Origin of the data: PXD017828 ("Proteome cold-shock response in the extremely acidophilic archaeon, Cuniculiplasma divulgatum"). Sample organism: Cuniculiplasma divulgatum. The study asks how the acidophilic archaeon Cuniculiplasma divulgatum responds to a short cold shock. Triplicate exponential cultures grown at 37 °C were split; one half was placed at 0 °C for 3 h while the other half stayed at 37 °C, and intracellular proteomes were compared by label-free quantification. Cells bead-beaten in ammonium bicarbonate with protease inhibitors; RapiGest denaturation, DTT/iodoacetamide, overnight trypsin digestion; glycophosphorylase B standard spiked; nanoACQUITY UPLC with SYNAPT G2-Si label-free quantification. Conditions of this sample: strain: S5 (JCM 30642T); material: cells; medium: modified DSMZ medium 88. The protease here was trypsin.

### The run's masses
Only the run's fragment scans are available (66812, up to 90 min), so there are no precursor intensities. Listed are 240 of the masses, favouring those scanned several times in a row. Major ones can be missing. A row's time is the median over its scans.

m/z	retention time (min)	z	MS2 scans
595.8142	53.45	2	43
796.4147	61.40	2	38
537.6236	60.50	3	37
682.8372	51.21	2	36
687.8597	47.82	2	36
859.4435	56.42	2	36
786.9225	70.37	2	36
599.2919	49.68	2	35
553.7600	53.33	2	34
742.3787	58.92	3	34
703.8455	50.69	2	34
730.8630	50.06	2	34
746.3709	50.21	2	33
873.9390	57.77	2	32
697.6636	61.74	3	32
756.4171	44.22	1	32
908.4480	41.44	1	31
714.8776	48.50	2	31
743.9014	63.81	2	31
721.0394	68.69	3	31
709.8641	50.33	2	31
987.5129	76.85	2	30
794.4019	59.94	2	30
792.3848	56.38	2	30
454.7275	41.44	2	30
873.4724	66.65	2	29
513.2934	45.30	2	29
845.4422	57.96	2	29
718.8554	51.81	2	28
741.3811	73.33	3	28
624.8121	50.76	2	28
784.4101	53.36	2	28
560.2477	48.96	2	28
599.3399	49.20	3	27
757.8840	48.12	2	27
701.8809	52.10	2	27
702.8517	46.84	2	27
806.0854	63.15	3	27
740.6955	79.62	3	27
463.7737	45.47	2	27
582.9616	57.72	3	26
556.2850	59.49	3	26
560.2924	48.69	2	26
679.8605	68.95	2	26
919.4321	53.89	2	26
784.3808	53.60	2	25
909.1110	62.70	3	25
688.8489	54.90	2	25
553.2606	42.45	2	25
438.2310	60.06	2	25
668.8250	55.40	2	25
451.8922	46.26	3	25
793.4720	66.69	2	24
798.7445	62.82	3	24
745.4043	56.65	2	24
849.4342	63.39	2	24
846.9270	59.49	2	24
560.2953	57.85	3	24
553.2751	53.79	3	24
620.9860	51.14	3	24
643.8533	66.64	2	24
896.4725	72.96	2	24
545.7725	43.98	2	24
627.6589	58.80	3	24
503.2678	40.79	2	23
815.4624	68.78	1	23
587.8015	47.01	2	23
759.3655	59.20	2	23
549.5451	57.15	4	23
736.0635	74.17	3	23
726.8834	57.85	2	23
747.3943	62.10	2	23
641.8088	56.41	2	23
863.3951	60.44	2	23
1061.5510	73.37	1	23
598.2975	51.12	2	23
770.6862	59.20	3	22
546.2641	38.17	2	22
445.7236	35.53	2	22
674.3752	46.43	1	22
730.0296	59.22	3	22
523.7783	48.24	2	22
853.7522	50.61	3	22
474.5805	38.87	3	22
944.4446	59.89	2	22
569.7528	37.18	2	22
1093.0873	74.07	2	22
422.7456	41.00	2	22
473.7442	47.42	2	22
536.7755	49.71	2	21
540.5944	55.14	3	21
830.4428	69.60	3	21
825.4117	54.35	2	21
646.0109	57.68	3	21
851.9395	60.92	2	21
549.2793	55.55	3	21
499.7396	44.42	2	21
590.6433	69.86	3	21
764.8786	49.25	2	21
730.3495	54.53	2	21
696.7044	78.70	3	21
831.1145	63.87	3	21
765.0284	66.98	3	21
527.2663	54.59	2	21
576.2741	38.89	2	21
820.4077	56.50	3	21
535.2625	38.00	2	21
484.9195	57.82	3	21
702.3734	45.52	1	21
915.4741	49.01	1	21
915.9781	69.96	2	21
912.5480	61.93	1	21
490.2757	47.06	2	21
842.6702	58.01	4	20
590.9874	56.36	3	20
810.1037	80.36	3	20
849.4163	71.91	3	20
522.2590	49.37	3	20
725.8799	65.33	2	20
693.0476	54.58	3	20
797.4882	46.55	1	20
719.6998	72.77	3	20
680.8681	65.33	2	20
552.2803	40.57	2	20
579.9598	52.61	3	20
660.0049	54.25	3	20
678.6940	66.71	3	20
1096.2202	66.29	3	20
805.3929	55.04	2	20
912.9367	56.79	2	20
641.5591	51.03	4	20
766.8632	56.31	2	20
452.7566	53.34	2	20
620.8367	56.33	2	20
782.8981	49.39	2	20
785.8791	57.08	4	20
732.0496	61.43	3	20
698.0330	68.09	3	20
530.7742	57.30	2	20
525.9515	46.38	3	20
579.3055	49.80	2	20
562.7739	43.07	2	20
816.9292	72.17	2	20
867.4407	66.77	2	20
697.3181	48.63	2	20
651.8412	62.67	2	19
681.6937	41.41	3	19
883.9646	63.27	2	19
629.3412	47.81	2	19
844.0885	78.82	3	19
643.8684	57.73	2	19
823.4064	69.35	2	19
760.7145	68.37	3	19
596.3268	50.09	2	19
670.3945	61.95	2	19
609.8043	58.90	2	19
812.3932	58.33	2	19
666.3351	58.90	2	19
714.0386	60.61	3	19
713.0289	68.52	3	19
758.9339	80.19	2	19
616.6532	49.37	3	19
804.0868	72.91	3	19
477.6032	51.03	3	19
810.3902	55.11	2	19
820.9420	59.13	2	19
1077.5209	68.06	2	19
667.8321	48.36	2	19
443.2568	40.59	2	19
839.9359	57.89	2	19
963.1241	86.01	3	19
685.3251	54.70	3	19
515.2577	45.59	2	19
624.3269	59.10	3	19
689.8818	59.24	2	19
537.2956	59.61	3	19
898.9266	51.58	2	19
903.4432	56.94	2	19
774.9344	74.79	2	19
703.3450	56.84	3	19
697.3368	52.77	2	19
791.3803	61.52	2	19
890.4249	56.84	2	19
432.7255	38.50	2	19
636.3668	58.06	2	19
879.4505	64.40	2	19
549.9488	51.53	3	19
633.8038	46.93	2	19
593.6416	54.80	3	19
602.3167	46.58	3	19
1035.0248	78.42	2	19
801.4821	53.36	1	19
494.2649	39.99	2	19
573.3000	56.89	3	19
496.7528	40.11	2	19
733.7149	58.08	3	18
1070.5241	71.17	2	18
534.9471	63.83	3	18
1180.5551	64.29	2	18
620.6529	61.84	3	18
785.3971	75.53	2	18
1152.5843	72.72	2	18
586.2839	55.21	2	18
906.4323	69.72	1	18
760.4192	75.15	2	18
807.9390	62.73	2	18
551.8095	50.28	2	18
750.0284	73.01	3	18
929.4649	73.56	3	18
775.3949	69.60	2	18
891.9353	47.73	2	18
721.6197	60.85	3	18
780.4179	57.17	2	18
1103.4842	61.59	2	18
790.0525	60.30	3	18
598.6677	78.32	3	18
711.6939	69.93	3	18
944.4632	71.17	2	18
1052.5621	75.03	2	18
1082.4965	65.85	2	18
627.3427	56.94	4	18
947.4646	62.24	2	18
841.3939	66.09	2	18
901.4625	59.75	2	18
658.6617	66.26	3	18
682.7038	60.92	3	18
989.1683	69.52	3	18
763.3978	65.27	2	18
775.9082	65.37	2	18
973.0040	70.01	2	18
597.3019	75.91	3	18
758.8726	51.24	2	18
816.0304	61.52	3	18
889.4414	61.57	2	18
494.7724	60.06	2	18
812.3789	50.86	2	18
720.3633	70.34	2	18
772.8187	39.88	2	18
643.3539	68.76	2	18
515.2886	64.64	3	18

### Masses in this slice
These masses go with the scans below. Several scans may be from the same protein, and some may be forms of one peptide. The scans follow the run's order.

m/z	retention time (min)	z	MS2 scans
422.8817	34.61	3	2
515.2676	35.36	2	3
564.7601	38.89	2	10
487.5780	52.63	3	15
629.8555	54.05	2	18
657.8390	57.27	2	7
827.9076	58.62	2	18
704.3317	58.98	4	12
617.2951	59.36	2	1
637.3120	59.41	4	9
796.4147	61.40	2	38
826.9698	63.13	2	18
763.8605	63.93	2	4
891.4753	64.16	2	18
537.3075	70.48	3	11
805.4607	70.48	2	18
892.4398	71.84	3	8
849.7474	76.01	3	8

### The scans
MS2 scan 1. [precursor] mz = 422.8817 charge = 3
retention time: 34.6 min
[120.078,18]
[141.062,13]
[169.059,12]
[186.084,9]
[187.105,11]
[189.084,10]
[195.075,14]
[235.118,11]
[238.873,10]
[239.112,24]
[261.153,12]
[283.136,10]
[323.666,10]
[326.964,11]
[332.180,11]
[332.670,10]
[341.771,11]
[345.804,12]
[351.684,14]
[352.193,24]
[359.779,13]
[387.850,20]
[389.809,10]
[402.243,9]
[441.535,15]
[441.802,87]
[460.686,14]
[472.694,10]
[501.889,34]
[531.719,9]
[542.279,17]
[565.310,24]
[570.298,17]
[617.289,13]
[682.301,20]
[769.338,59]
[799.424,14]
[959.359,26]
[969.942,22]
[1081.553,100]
Assignment: ANPANPHYVQR (very high)
Source protein: Small ribosomal subunit protein eS8 (rps8e, A0A1N5TXX6)
Labelled peaks: 169.059 (b2-NH3+), 186.084 (b2+), 283.136 (b3+), 351.684 (y5++), 402.243 (y3+), 565.310 (y4+), 799.424 (y6+), 1081.553 (y9+)

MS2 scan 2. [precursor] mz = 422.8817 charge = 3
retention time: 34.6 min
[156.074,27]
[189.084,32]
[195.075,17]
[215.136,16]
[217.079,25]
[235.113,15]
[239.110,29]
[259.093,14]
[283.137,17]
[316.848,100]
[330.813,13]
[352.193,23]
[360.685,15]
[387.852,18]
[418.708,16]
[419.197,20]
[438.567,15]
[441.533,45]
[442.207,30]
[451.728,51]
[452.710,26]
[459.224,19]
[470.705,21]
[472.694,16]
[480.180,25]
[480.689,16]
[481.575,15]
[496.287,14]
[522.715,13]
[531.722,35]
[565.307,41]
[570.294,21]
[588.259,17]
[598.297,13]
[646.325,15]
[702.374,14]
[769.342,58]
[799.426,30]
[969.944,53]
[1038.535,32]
Same precursor as scan 1 and at about the same time. Shared peaks include scan 1's b3+, y4+ and y6+.
Assignment: ANPANPHYVQR (high)
Source protein: Small ribosomal subunit protein eS8 (rps8e, A0A1N5TXX6)
Labelled peaks: 283.137 (b3+), 565.307 (y4+), 598.297 (y10++), 702.374 (y5+), 799.426 (y6+)

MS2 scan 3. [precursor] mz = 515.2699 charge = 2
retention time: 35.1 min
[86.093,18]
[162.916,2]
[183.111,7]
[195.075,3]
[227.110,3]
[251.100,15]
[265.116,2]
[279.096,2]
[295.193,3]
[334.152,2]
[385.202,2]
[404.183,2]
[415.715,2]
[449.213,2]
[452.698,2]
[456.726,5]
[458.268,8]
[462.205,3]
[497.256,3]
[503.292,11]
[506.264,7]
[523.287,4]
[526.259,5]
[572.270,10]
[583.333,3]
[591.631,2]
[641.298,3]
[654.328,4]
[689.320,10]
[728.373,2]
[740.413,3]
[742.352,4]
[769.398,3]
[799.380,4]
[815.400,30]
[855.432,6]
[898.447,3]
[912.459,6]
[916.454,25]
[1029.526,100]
Assignment: ITSRPGQDGV (very high)
Source protein: Small ribosomal subunit protein eS8 (rps8e, A0A1N5TXX6)
Labelled peaks: 456.726 (b9++), 458.268 (b4+), 506.264 (parent-H2O++), 572.270 (y6+), 728.373 (y7+), 740.413 (b7+), 815.400 (y8+), 855.432 (b8+), 898.447 (y9-H2O+), 912.459 (b9+), 916.454 (y9+)

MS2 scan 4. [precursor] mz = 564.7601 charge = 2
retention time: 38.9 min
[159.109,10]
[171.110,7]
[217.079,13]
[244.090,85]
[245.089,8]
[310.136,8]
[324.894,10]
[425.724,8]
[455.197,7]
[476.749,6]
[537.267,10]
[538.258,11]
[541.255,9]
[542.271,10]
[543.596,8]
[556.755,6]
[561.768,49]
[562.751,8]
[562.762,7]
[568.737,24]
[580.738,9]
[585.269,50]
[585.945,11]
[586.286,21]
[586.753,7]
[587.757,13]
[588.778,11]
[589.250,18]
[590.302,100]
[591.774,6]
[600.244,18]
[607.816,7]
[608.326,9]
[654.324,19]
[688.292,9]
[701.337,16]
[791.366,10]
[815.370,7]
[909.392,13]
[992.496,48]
Assignment: ANQNYSEFR (high)
Source protein: Superoxide dismutase (CSP5_0030, A0A1N5S0Q7)
Labelled peaks: 538.258 (y4+), 701.337 (y5+), 815.370 (y6+)

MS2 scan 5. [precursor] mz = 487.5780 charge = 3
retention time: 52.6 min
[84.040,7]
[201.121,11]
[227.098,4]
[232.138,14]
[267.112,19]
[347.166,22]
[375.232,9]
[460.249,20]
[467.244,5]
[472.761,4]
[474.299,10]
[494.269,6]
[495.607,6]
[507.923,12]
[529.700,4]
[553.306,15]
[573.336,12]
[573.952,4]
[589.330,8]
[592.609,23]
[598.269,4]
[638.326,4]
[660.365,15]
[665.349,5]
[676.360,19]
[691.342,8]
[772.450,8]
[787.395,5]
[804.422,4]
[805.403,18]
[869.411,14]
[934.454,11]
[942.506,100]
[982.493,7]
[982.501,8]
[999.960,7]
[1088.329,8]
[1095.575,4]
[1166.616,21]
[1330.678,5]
Assignment: MYAIIEDEHLAR (high)
Source protein: DNA-directed RNA polymerase subunit Rpo7 (rpo7, A0A1N5V7P2)
Labelled peaks: 267.112 (a2+), 665.349 (y11++), 869.411 (y7+), 982.493 (y8+), 1095.575 (y9+), 1166.616 (y10+)

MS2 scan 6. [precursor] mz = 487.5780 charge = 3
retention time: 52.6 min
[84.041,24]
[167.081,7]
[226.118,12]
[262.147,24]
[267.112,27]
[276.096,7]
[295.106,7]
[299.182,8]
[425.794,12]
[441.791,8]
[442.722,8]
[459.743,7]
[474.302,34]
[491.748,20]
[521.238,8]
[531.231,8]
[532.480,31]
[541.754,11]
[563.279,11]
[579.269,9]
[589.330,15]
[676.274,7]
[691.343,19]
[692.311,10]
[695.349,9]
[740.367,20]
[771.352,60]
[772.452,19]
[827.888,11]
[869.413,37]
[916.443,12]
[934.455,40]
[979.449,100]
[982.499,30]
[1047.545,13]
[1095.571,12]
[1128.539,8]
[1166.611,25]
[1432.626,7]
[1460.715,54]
The same precursor as scan 5 and at about the same time. Recurring here: that scan's y7+, y8+, y9+ and y10+.
Assignment: MYAIIEDEHLAR (high)
Source protein: DNA-directed RNA polymerase subunit Rpo7 (rpo7, A0A1N5V7P2)
Labelled peaks: 267.112 (a2+), 295.106 (b2+), 491.748 (y8++), 740.367 (y6+), 869.413 (y7+), 982.499 (y8+), 1095.571 (y9+), 1166.611 (y10+), 1460.715 (parent+)

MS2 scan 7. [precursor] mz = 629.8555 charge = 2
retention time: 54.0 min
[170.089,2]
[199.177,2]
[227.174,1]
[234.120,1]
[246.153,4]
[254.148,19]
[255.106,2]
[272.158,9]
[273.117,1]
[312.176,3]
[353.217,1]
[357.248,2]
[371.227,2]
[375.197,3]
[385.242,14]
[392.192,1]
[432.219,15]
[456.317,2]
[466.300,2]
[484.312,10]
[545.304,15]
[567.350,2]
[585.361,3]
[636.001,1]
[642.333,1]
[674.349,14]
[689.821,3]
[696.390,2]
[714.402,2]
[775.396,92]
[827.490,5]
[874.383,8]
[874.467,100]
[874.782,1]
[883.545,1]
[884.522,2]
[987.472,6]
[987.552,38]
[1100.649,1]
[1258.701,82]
Assignment: GTIIVTELGEAR (very high)
Source protein: Small ribosomal subunit protein eS8 (rps8e, A0A1N5TXX6)
Labelled peaks: 227.174 (int II), 246.153 (y2+), 254.148 (b3-H2O+), 272.158 (b3+), 357.248 (a4+), 375.197 (y3+), 385.242 (b4+), 432.219 (y4+), 456.317 (a5+), 466.300 (b5-H2O+), 484.312 (b5+), 545.304 (y5+), 567.350 (b6-H2O+), 585.361 (b6+), 674.349 (y6+), 696.390 (b7-H2O+), 714.402 (b7+), 775.396 (y7+), 827.490 (b8+), 874.467 (y8+), 884.522 (b9+), 987.552 (y9+), 1100.649 (y10+), 1258.701 (parent+)

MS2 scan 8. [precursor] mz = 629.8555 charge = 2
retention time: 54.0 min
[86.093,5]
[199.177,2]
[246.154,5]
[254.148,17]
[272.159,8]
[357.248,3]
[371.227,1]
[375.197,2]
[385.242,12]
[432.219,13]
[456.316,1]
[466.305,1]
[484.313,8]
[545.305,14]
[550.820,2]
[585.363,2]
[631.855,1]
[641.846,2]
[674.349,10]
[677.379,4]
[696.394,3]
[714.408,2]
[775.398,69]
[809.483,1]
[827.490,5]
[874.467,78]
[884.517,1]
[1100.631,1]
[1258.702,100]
Same precursor as scan 7 and at about the same time. The peaks in common include scan 7's y2+, y3+, y4+, y5+, y6+, y7+, y8+ and y10+.
Assignment: GTIIVTELGEAR (very high)
Source protein: Small ribosomal subunit protein eS8 (rps8e, A0A1N5TXX6)
Labelled peaks: 246.154 (y2+), 254.148 (b3-H2O+), 272.159 (b3+), 357.248 (a4+), 375.197 (y3+), 385.242 (b4+), 432.219 (y4+), 456.316 (a5+), 466.305 (b5-H2O+), 484.313 (b5+), 545.305 (y5+), 550.820 (y10++), 585.363 (b6+), 674.349 (y6+), 696.394 (b7-H2O+), 714.408 (b7+), 775.398 (y7+), 809.483 (b8-H2O+), 827.490 (b8+), 874.467 (y8+), 884.517 (b9+), 1100.631 (y10+), 1258.702 (parent+)

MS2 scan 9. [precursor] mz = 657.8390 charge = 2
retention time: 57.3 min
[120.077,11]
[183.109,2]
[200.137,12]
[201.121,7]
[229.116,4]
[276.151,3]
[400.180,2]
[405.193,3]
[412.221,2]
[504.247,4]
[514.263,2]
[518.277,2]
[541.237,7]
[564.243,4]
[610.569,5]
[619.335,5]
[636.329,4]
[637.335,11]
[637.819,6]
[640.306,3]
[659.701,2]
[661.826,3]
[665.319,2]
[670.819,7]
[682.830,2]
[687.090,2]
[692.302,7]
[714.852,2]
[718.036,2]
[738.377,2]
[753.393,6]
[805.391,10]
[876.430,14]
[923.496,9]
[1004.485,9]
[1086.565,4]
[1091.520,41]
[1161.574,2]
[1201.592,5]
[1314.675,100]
Assignment: IDYGIIVHGDGGV (high)
Source protein: DNA-directed RNA polymerase subunit Rpo7 (rpo7, A0A1N5V7P2)
Labelled peaks: 201.121 (a2+), 229.116 (b2+), 541.237 (y6+), 640.306 (y7+), 753.393 (y8+), 923.496 (y10+), 1086.565 (y11+), 1201.592 (y12+), 1314.675 (parent+)

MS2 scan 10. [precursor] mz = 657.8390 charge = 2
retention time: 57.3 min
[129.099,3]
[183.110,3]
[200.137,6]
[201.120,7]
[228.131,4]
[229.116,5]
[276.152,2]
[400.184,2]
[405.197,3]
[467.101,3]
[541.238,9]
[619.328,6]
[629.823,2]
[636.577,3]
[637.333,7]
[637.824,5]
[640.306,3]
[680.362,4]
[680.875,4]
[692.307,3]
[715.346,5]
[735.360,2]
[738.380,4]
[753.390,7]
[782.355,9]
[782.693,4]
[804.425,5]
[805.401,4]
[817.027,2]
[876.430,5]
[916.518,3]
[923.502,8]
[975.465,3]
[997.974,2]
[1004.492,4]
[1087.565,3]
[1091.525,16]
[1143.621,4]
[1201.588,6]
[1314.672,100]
Same precursor as scan 9 and at about the same time. The peaks in common include scan 9's b2+, y6+, y7+, y8+, y10+ and y12+.
Assignment: IDYGIIVHGDGGV (very high)
Source protein: DNA-directed RNA polymerase subunit Rpo7 (rpo7, A0A1N5V7P2)
Labelled peaks: 229.116 (b2+), 541.238 (y6+), 640.306 (y7+), 753.390 (y8+), 923.502 (y10+), 1201.588 (y12+), 1314.672 (parent+)

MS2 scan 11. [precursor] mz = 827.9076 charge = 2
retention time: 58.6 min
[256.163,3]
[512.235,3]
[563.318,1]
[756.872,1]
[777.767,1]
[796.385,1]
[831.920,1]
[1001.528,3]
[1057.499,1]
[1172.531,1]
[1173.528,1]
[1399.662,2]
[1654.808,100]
Assignment: AALLNDNFANVYDSK (high)
Source protein: Small ribosomal subunit protein eS8 (rps8e, A0A1N5TXX6)
Labelled peaks: 256.163 (b3+), 512.235 (y4+), 756.872 (y13++), 796.385 (y7+), 1057.499 (y9+), 1172.531 (y10+), 1173.528 (y10+ M+1), 1399.662 (y12+), 1654.808 (parent+)

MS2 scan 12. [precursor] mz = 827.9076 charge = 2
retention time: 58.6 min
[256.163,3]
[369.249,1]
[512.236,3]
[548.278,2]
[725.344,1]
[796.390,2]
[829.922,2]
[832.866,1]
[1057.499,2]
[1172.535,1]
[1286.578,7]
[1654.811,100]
Same precursor as scan 11 and at about the same time. The peaks in common include scan 11's b3+, y4+, y7+, y9+ and y10+.
Assignment: AALLNDNFANVYDSK (very high)
Source protein: Small ribosomal subunit protein eS8 (rps8e, A0A1N5TXX6)
Labelled peaks: 256.163 (b3+), 369.249 (b4+), 512.236 (y4+), 725.344 (y6+), 796.390 (y7+), 1057.499 (y9+), 1172.535 (y10+), 1286.578 (y11+), 1654.811 (parent+)

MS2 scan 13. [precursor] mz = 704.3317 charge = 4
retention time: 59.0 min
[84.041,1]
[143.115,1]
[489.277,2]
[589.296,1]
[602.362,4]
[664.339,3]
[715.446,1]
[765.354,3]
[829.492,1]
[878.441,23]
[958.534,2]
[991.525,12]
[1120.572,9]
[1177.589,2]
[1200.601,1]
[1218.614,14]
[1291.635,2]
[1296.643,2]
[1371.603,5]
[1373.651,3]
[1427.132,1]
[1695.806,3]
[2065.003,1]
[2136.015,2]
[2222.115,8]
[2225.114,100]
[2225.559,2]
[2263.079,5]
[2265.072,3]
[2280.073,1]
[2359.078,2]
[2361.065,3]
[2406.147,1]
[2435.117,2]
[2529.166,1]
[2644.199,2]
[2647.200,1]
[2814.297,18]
Assignment: GLDGISDQQIEYHFETHYNGYVTK (low)
Source protein: Superoxide dismutase (CSP5_0030, A0A1N5S0Q7), if the peptide is right
Labelled peaks: 664.339 (y6-NH3+), 2359.078 (y19+), 2529.166 (y21+), 2644.199 (y22+), 2814.297 (parent+)

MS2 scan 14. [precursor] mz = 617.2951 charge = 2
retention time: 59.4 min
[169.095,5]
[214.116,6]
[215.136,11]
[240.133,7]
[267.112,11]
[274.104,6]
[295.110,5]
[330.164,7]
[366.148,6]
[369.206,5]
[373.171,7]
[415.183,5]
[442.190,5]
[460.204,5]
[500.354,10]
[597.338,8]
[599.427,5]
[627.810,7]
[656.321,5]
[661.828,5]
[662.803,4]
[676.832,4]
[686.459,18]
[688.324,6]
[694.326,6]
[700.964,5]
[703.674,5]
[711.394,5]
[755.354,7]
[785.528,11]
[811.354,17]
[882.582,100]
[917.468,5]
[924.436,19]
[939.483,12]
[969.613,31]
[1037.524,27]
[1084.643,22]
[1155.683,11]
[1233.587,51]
Compared with scan 6, this peptide measures about 227.14 Da lighter. The peaks in common include that scan's b2+. Moved by the same mass: that scan's y8+ to 755.354 (y6+ here), y10+ to 939.483 (y8+ here).
Assignment: MYAIIEDEHL (low)
Source protein: DNA-directed RNA polymerase subunit Rpo7 (rpo7, A0A1N5V7P2), if the peptide is right
Labelled peaks: 267.112 (a2+), 295.110 (b2+), 366.148 (b3+), 755.354 (y6+), 939.483 (y8+), 1233.587 (parent+)

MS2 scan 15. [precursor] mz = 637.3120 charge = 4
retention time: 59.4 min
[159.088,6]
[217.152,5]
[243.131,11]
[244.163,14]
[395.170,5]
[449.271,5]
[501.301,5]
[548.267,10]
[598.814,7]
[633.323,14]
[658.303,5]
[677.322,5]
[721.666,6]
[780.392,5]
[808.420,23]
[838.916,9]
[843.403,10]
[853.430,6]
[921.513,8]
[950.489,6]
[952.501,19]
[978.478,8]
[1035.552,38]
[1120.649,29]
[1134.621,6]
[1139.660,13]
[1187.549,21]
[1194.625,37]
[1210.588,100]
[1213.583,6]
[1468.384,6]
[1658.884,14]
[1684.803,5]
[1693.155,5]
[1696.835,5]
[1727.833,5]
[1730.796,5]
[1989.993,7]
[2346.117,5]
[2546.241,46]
Assignment: no reliable match

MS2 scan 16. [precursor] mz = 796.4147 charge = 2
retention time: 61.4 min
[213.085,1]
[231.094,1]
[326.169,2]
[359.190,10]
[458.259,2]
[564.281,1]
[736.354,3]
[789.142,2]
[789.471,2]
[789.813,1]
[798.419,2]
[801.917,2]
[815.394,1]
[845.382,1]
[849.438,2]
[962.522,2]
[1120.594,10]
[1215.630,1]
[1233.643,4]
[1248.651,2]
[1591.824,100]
Assignment: ETLQGTLIDYVPDK (very high)
Source protein: DNA-directed RNA polymerase subunit Rpo7 (rpo7, A0A1N5V7P2)
Labelled peaks: 213.085 (b2-H2O+), 231.094 (b2+), 326.169 (b3-H2O+), 359.190 (y3+), 458.259 (y4+), 736.354 (y6+), 849.438 (y7+), 962.522 (y8+), 1120.594 (y10+), 1215.630 (b11-H2O+), 1233.643 (b11+), 1248.651 (y11+), 1591.824 (parent+)

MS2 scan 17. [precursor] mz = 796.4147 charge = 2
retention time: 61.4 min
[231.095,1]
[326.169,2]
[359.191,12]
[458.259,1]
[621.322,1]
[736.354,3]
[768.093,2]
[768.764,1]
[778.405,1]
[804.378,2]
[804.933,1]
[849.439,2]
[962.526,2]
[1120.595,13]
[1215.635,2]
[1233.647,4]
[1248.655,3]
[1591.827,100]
Same precursor as scan 16 and at about the same time. Recurring here: that scan's b11+, y3+, y4+, y6+, y7+, y8+, y10+ and y11+.
Assignment: ETLQGTLIDYVPDK (very high)
Source protein: DNA-directed RNA polymerase subunit Rpo7 (rpo7, A0A1N5V7P2)
Labelled peaks: 231.095 (b2+), 326.169 (b3-H2O+), 359.191 (y3+), 458.259 (y4+), 621.322 (y5+), 736.354 (y6+), 849.439 (y7+), 962.526 (y8+), 1120.595 (y10+), 1215.635 (b11-H2O+), 1233.647 (b11+), 1248.655 (y11+), 1591.827 (parent+)

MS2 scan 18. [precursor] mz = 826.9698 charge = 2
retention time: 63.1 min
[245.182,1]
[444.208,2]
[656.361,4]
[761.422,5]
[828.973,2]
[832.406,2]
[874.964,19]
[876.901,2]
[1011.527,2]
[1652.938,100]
Assignment: ITSRPGQDGVINAVLL (low)
Source protein: Small ribosomal subunit protein eS8 (rps8e, A0A1N5TXX6), if the peptide is right
Labelled peaks: 245.182 (y2+), 761.422 (b15++), 1011.527 (b10+), 1652.938 (parent+)

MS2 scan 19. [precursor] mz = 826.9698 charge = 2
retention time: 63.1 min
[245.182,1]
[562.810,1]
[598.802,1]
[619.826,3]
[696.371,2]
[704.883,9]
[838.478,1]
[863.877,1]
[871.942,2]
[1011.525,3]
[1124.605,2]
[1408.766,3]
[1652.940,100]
Assignment: ITSRPGQDGVINAVLL (high)
Source protein: Small ribosomal subunit protein eS8 (rps8e, A0A1N5TXX6)
Labelled peaks: 245.182 (y2+), 562.810 (b11++), 619.826 (b12++), 696.371 (b14-NH3++), 704.883 (b14++), 1011.525 (b10+), 1124.605 (b11+), 1408.766 (b14+), 1652.940 (parent+)

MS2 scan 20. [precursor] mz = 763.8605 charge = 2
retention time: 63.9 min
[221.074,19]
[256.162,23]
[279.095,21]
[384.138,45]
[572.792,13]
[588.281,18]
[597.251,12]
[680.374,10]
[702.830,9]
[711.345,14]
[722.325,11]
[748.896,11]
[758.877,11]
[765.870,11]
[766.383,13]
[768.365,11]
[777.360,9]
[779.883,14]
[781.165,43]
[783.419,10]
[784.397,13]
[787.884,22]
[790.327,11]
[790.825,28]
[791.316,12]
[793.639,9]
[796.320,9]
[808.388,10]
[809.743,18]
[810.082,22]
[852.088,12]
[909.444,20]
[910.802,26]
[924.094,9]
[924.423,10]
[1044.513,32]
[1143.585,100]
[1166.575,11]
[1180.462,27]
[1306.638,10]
Against scan 12, this peptide measures about 128.09 Da lighter. Recurring here: that scan's b3+. Moved by the same mass: that scan's y4+ to 384.138 (y3+ here), y6+ to 597.251 (y5+ here).
Assignment: AALLNDNFANVYDS (moderate)
Source protein: Small ribosomal subunit protein eS8 (rps8e, A0A1N5TXX6), if the peptide is right
Labelled peaks: 221.074 (y2+), 256.162 (b3+), 384.138 (y3+), 597.251 (y5+), 1044.513 (b10+), 1143.585 (b11+), 1306.638 (b12+)

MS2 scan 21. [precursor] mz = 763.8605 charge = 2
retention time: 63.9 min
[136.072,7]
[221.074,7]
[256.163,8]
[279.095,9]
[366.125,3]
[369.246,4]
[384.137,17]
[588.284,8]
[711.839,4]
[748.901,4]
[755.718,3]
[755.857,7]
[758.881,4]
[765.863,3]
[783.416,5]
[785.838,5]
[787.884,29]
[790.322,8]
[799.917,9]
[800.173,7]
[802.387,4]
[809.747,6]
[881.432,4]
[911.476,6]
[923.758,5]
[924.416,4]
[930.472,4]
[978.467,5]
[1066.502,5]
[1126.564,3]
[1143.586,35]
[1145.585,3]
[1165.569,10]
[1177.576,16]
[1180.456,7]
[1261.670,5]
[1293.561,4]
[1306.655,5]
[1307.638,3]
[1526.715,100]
Relative to scan 12, this peptide measures about 128.09 Da lighter. Recurring here: that scan's b3+ and b4+. Shifted by that mass: scan 12's y4+ to 384.137 (y3+ here).
Assignment: AALLNDNFANVYDS (high)
Source protein: Small ribosomal subunit protein eS8 (rps8e, A0A1N5TXX6)
Labelled peaks: 136.072 (imm. Y), 221.074 (y2+), 256.163 (b3+), 366.125 (y3-H2O+), 369.246 (b4+), 384.137 (y3+), 930.472 (b9+), 1126.564 (b11-NH3+), 1143.586 (b11+), 1306.655 (b12+)

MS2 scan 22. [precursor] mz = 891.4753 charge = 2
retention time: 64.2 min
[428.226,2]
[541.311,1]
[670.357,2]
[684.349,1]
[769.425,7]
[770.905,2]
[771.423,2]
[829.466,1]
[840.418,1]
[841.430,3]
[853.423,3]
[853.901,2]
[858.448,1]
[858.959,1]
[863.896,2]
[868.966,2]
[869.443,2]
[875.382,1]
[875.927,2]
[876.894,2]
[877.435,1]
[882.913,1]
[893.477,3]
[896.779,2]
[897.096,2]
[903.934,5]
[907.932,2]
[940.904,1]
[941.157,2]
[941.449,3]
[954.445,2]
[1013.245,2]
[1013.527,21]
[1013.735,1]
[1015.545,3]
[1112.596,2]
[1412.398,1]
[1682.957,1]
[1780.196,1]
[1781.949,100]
Assignment: LQWLEVPAVGSSEPAAK (high)
Source protein: DNA-directed RNA polymerase subunit Rpo7 (rpo7, A0A1N5V7P2)
Labelled peaks: 428.226 (b3+), 541.311 (b4+), 670.357 (b5+), 769.425 (b6+), 770.905 (y15++), 1013.527 (y11+), 1112.596 (y12+), 1781.949 (parent+)

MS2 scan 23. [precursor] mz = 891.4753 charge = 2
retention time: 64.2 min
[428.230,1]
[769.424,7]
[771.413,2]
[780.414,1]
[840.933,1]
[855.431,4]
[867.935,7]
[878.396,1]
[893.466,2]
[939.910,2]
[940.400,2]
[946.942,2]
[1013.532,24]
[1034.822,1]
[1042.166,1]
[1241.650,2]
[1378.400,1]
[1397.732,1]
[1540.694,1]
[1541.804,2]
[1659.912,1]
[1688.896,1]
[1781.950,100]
Same precursor as scan 22 and at about the same time. Recurring here: that scan's b3+, b6+ and y11+.
Assignment: LQWLEVPAVGSSEPAAK (low)
Source protein: DNA-directed RNA polymerase subunit Rpo7 (rpo7, A0A1N5V7P2), if the peptide is right
Labelled peaks: 428.230 (b3+), 769.424 (b6+), 1013.532 (y11+), 1241.650 (y13+), 1781.950 (parent+)

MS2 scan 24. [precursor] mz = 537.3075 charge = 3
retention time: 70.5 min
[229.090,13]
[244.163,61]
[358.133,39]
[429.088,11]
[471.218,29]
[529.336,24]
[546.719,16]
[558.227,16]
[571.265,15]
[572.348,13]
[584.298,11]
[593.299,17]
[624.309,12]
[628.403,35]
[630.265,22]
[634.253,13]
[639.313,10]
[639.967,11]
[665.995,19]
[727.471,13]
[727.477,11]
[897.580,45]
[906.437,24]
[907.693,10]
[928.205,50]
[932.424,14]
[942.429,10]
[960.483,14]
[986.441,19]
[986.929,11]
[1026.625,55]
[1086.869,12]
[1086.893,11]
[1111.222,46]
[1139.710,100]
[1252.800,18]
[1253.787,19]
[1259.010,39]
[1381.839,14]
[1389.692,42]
Assignment: NNEIIEGIVVSVVPK (very high)
Source protein: DNA-directed RNA polymerase subunit Rpo7 (rpo7, A0A1N5V7P2)
Labelled peaks: 229.090 (b2+), 244.163 (y2+), 358.133 (b3+), 471.218 (b4+), 529.336 (y5+), 584.298 (b5+), 628.403 (y6+), 727.471 (y7+), 897.580 (y9+), 1026.625 (y10+), 1139.710 (y11+), 1252.800 (y12+), 1381.839 (y13+)

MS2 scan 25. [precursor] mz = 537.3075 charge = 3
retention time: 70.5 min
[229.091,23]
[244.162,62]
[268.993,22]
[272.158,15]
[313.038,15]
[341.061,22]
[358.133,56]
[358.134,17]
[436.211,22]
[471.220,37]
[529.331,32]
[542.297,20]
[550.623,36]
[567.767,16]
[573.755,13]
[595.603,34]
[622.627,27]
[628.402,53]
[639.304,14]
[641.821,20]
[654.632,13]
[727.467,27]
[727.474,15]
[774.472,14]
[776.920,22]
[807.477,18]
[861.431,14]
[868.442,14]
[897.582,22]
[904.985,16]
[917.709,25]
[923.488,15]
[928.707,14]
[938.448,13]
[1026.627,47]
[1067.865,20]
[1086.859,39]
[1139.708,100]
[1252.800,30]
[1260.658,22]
Same precursor as scan 24 and at about the same time. Shared peaks include scan 24's y2+, y5+, y6+, y7+, y9+, y10+, y11+ and y12+.
Assignment: NNEIIEGIVVSVVPK (very high)
Source protein: DNA-directed RNA polymerase subunit Rpo7 (rpo7, A0A1N5V7P2)
Labelled peaks: 229.091 (b2+), 244.162 (y2+), 358.134 (b3+), 471.220 (b4+), 529.331 (y5+), 628.402 (y6+), 727.474 (y7+), 897.582 (y9+), 1026.627 (y10+), 1139.708 (y11+), 1252.800 (y12+)

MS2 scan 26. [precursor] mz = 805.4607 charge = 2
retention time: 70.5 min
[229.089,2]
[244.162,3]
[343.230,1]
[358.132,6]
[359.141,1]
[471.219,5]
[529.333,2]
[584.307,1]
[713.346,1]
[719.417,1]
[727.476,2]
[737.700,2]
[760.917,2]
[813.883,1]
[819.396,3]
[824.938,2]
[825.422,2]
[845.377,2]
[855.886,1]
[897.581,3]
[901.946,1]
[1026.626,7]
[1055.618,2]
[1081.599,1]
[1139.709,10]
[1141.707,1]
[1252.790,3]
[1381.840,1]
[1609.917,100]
Same neutral mass as scan 24, in a different charge state and at about the same time. Recurring here: that scan's y2+, y5+, y7+, y9+, y10+, y11+, y12+ and y13+.
Assignment: NNEIIEGIVVSVVPK (very high)
Source protein: DNA-directed RNA polymerase subunit Rpo7 (rpo7, A0A1N5V7P2)
Labelled peaks: 229.089 (b2+), 244.162 (y2+), 343.230 (y3+), 358.132 (b3+), 471.219 (b4+), 529.333 (y5+), 584.307 (b5+), 713.346 (b6+), 727.476 (y7+), 897.581 (y9+), 1026.626 (y10+), 1081.599 (b10+), 1139.709 (y11+), 1252.790 (y12+), 1381.840 (y13+), 1609.917 (parent+)

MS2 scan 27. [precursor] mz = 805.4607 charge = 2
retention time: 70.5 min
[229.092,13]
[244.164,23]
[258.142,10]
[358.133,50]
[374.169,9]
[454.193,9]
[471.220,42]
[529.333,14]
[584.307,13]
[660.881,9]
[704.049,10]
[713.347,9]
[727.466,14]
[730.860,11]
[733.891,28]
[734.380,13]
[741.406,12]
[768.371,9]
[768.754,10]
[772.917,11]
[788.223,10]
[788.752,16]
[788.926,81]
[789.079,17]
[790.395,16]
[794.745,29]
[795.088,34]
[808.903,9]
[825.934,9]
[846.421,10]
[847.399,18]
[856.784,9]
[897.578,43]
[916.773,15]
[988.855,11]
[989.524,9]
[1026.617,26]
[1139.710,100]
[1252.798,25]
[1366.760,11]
The same precursor as scan 26 and at about the same time. The peaks in common include that scan's b6+, y2+, y5+, y7+, y9+, y10+, y11+ and y12+.
Assignment: NNEIIEGIVVSVVPK (very high)
Source protein: DNA-directed RNA polymerase subunit Rpo7 (rpo7, A0A1N5V7P2)
Labelled peaks: 229.092 (b2+), 244.164 (y2+), 358.133 (b3+), 454.193 (b4-NH3+), 471.220 (b4+), 529.333 (y5+), 584.307 (b5+), 713.347 (b6+), 727.466 (y7+), 897.578 (y9+), 1026.617 (y10+), 1139.710 (y11+), 1252.798 (y12+), 1366.760 (b13+)

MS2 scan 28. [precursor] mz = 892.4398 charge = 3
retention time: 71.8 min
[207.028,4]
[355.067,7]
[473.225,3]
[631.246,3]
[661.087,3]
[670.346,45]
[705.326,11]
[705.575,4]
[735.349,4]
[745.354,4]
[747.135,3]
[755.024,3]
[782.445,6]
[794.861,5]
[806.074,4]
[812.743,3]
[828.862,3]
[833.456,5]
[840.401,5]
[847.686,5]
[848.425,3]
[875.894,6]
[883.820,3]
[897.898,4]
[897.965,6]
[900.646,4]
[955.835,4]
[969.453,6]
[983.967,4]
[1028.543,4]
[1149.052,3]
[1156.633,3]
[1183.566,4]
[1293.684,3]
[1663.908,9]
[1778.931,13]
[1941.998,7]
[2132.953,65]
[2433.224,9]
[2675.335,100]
Assignment: LEETFNYDGSLLHEIYFESLKK (high)
Source protein: Superoxide dismutase (CSP5_0030, A0A1N5S0Q7)
Labelled peaks: 473.225 (b4+), 1028.543 (y17++), 1156.633 (y9+), 1293.684 (y10+), 1663.908 (y14+), 1778.931 (y15+), 1941.998 (y16+), 2433.224 (y20+), 2675.335 (parent+)

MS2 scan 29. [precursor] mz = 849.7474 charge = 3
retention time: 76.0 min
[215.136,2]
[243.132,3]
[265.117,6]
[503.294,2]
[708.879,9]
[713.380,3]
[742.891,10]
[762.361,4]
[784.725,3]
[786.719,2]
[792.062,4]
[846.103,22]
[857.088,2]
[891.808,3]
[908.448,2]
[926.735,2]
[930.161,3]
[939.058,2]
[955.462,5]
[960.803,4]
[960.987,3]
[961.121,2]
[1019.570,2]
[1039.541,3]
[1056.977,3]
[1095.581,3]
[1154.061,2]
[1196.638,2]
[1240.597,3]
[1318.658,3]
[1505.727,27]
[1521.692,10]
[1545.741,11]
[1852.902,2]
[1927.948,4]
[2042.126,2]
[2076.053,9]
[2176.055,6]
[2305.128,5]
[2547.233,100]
Assignment: LEETFNYDGSLLHEIYFESLK (low)
Source protein: Superoxide dismutase (CSP5_0030, A0A1N5S0Q7), if the peptide is right
Labelled peaks: 215.136 (a2+), 243.132 (b2+), 955.462 (y16-H2O++), 1927.948 (y16+), 2176.055 (y18+), 2305.128 (y19+), 2547.233 (parent+)

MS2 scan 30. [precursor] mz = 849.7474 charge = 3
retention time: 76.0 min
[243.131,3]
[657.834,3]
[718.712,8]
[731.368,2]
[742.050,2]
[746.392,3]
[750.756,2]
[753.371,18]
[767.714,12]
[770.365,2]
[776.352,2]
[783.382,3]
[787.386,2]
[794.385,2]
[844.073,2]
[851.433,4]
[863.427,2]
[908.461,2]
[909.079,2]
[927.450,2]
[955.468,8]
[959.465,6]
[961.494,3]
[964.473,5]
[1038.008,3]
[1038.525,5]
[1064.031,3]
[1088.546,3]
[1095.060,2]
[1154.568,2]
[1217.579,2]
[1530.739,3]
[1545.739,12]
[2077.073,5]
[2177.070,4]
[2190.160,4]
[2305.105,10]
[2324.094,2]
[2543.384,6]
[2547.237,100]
Assignment: LEETFNYDGSLLHEIYFESLK (high)
Source protein: Superoxide dismutase (CSP5_0030, A0A1N5S0Q7)
Labelled peaks: 243.131 (b2+), 844.073 (parent-NH3+++), 955.468 (y16-H2O++), 964.473 (y16++), 1038.008 (y17++), 1088.546 (y18++), 1217.579 (y20++), 2305.105 (y19+), 2547.237 (parent+)

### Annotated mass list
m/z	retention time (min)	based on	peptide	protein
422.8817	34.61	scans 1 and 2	ANPANPHYVQR	rps8e
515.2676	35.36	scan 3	ITSRPGQDGV	rps8e
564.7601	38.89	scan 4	ANQNYSEFR	Superoxide dismutase (A0A1N5S0Q7)
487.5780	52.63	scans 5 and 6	MYAIIEDEHLAR	rpo7
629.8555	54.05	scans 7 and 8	GTIIVTELGEAR	rps8e
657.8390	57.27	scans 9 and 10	IDYGIIVHGDGGV	rpo7
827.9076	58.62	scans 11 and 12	AALLNDNFANVYDSK	rps8e
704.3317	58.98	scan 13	GLDGISDQQIEYHFETHYNGYVTK (uncertain)	Superoxide dismutase (A0A1N5S0Q7), if the peptide is right
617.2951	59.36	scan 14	MYAIIEDEHL (uncertain)	rpo7, if the peptide is right
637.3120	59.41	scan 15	no label	-
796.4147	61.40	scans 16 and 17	ETLQGTLIDYVPDK	rpo7
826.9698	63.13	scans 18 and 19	ITSRPGQDGVINAVLL	rps8e
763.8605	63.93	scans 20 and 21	AALLNDNFANVYDS	rps8e
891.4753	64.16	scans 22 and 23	LQWLEVPAVGSSEPAAK	rpo7
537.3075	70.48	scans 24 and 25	NNEIIEGIVVSVVPK	rpo7
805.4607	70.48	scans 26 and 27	NNEIIEGIVVSVVPK	rpo7
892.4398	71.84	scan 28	LEETFNYDGSLLHEIYFESLKK	Superoxide dismutase (A0A1N5S0Q7)
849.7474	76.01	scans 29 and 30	LEETFNYDGSLLHEIYFESLK	Superoxide dismutase (A0A1N5S0Q7)

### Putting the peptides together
- Scans 1, 2, 3, 7, 8, 11, 12, 19 and 21: 6 peptides of Small ribosomal subunit protein eS8 (rps8e, A0A1N5TXX6). These scans cover residues 54-68, 82-92 and 98-125 of its 125 residues. Scans 18 and 20 may belong here too.
- Scans 4, 28 and 30: 3 peptides of Superoxide dismutase (CSP5_0030, A0A1N5S0Q7). These scans cover residues 54-62 and 66-87 of its 205 residues. Scans 13 and 29 may belong here too.
- Scans 5, 6, 9, 10, 16, 17, 22, 24, 25, 26 and 27: 5 peptides of DNA-directed RNA polymerase subunit Rpo7 (rpo7, A0A1N5V7P2). These scans cover residues 1-12, 32-45, 65-77, 92-106 and 185-201 of its 222 residues. Scans 14 and 23 may belong here too.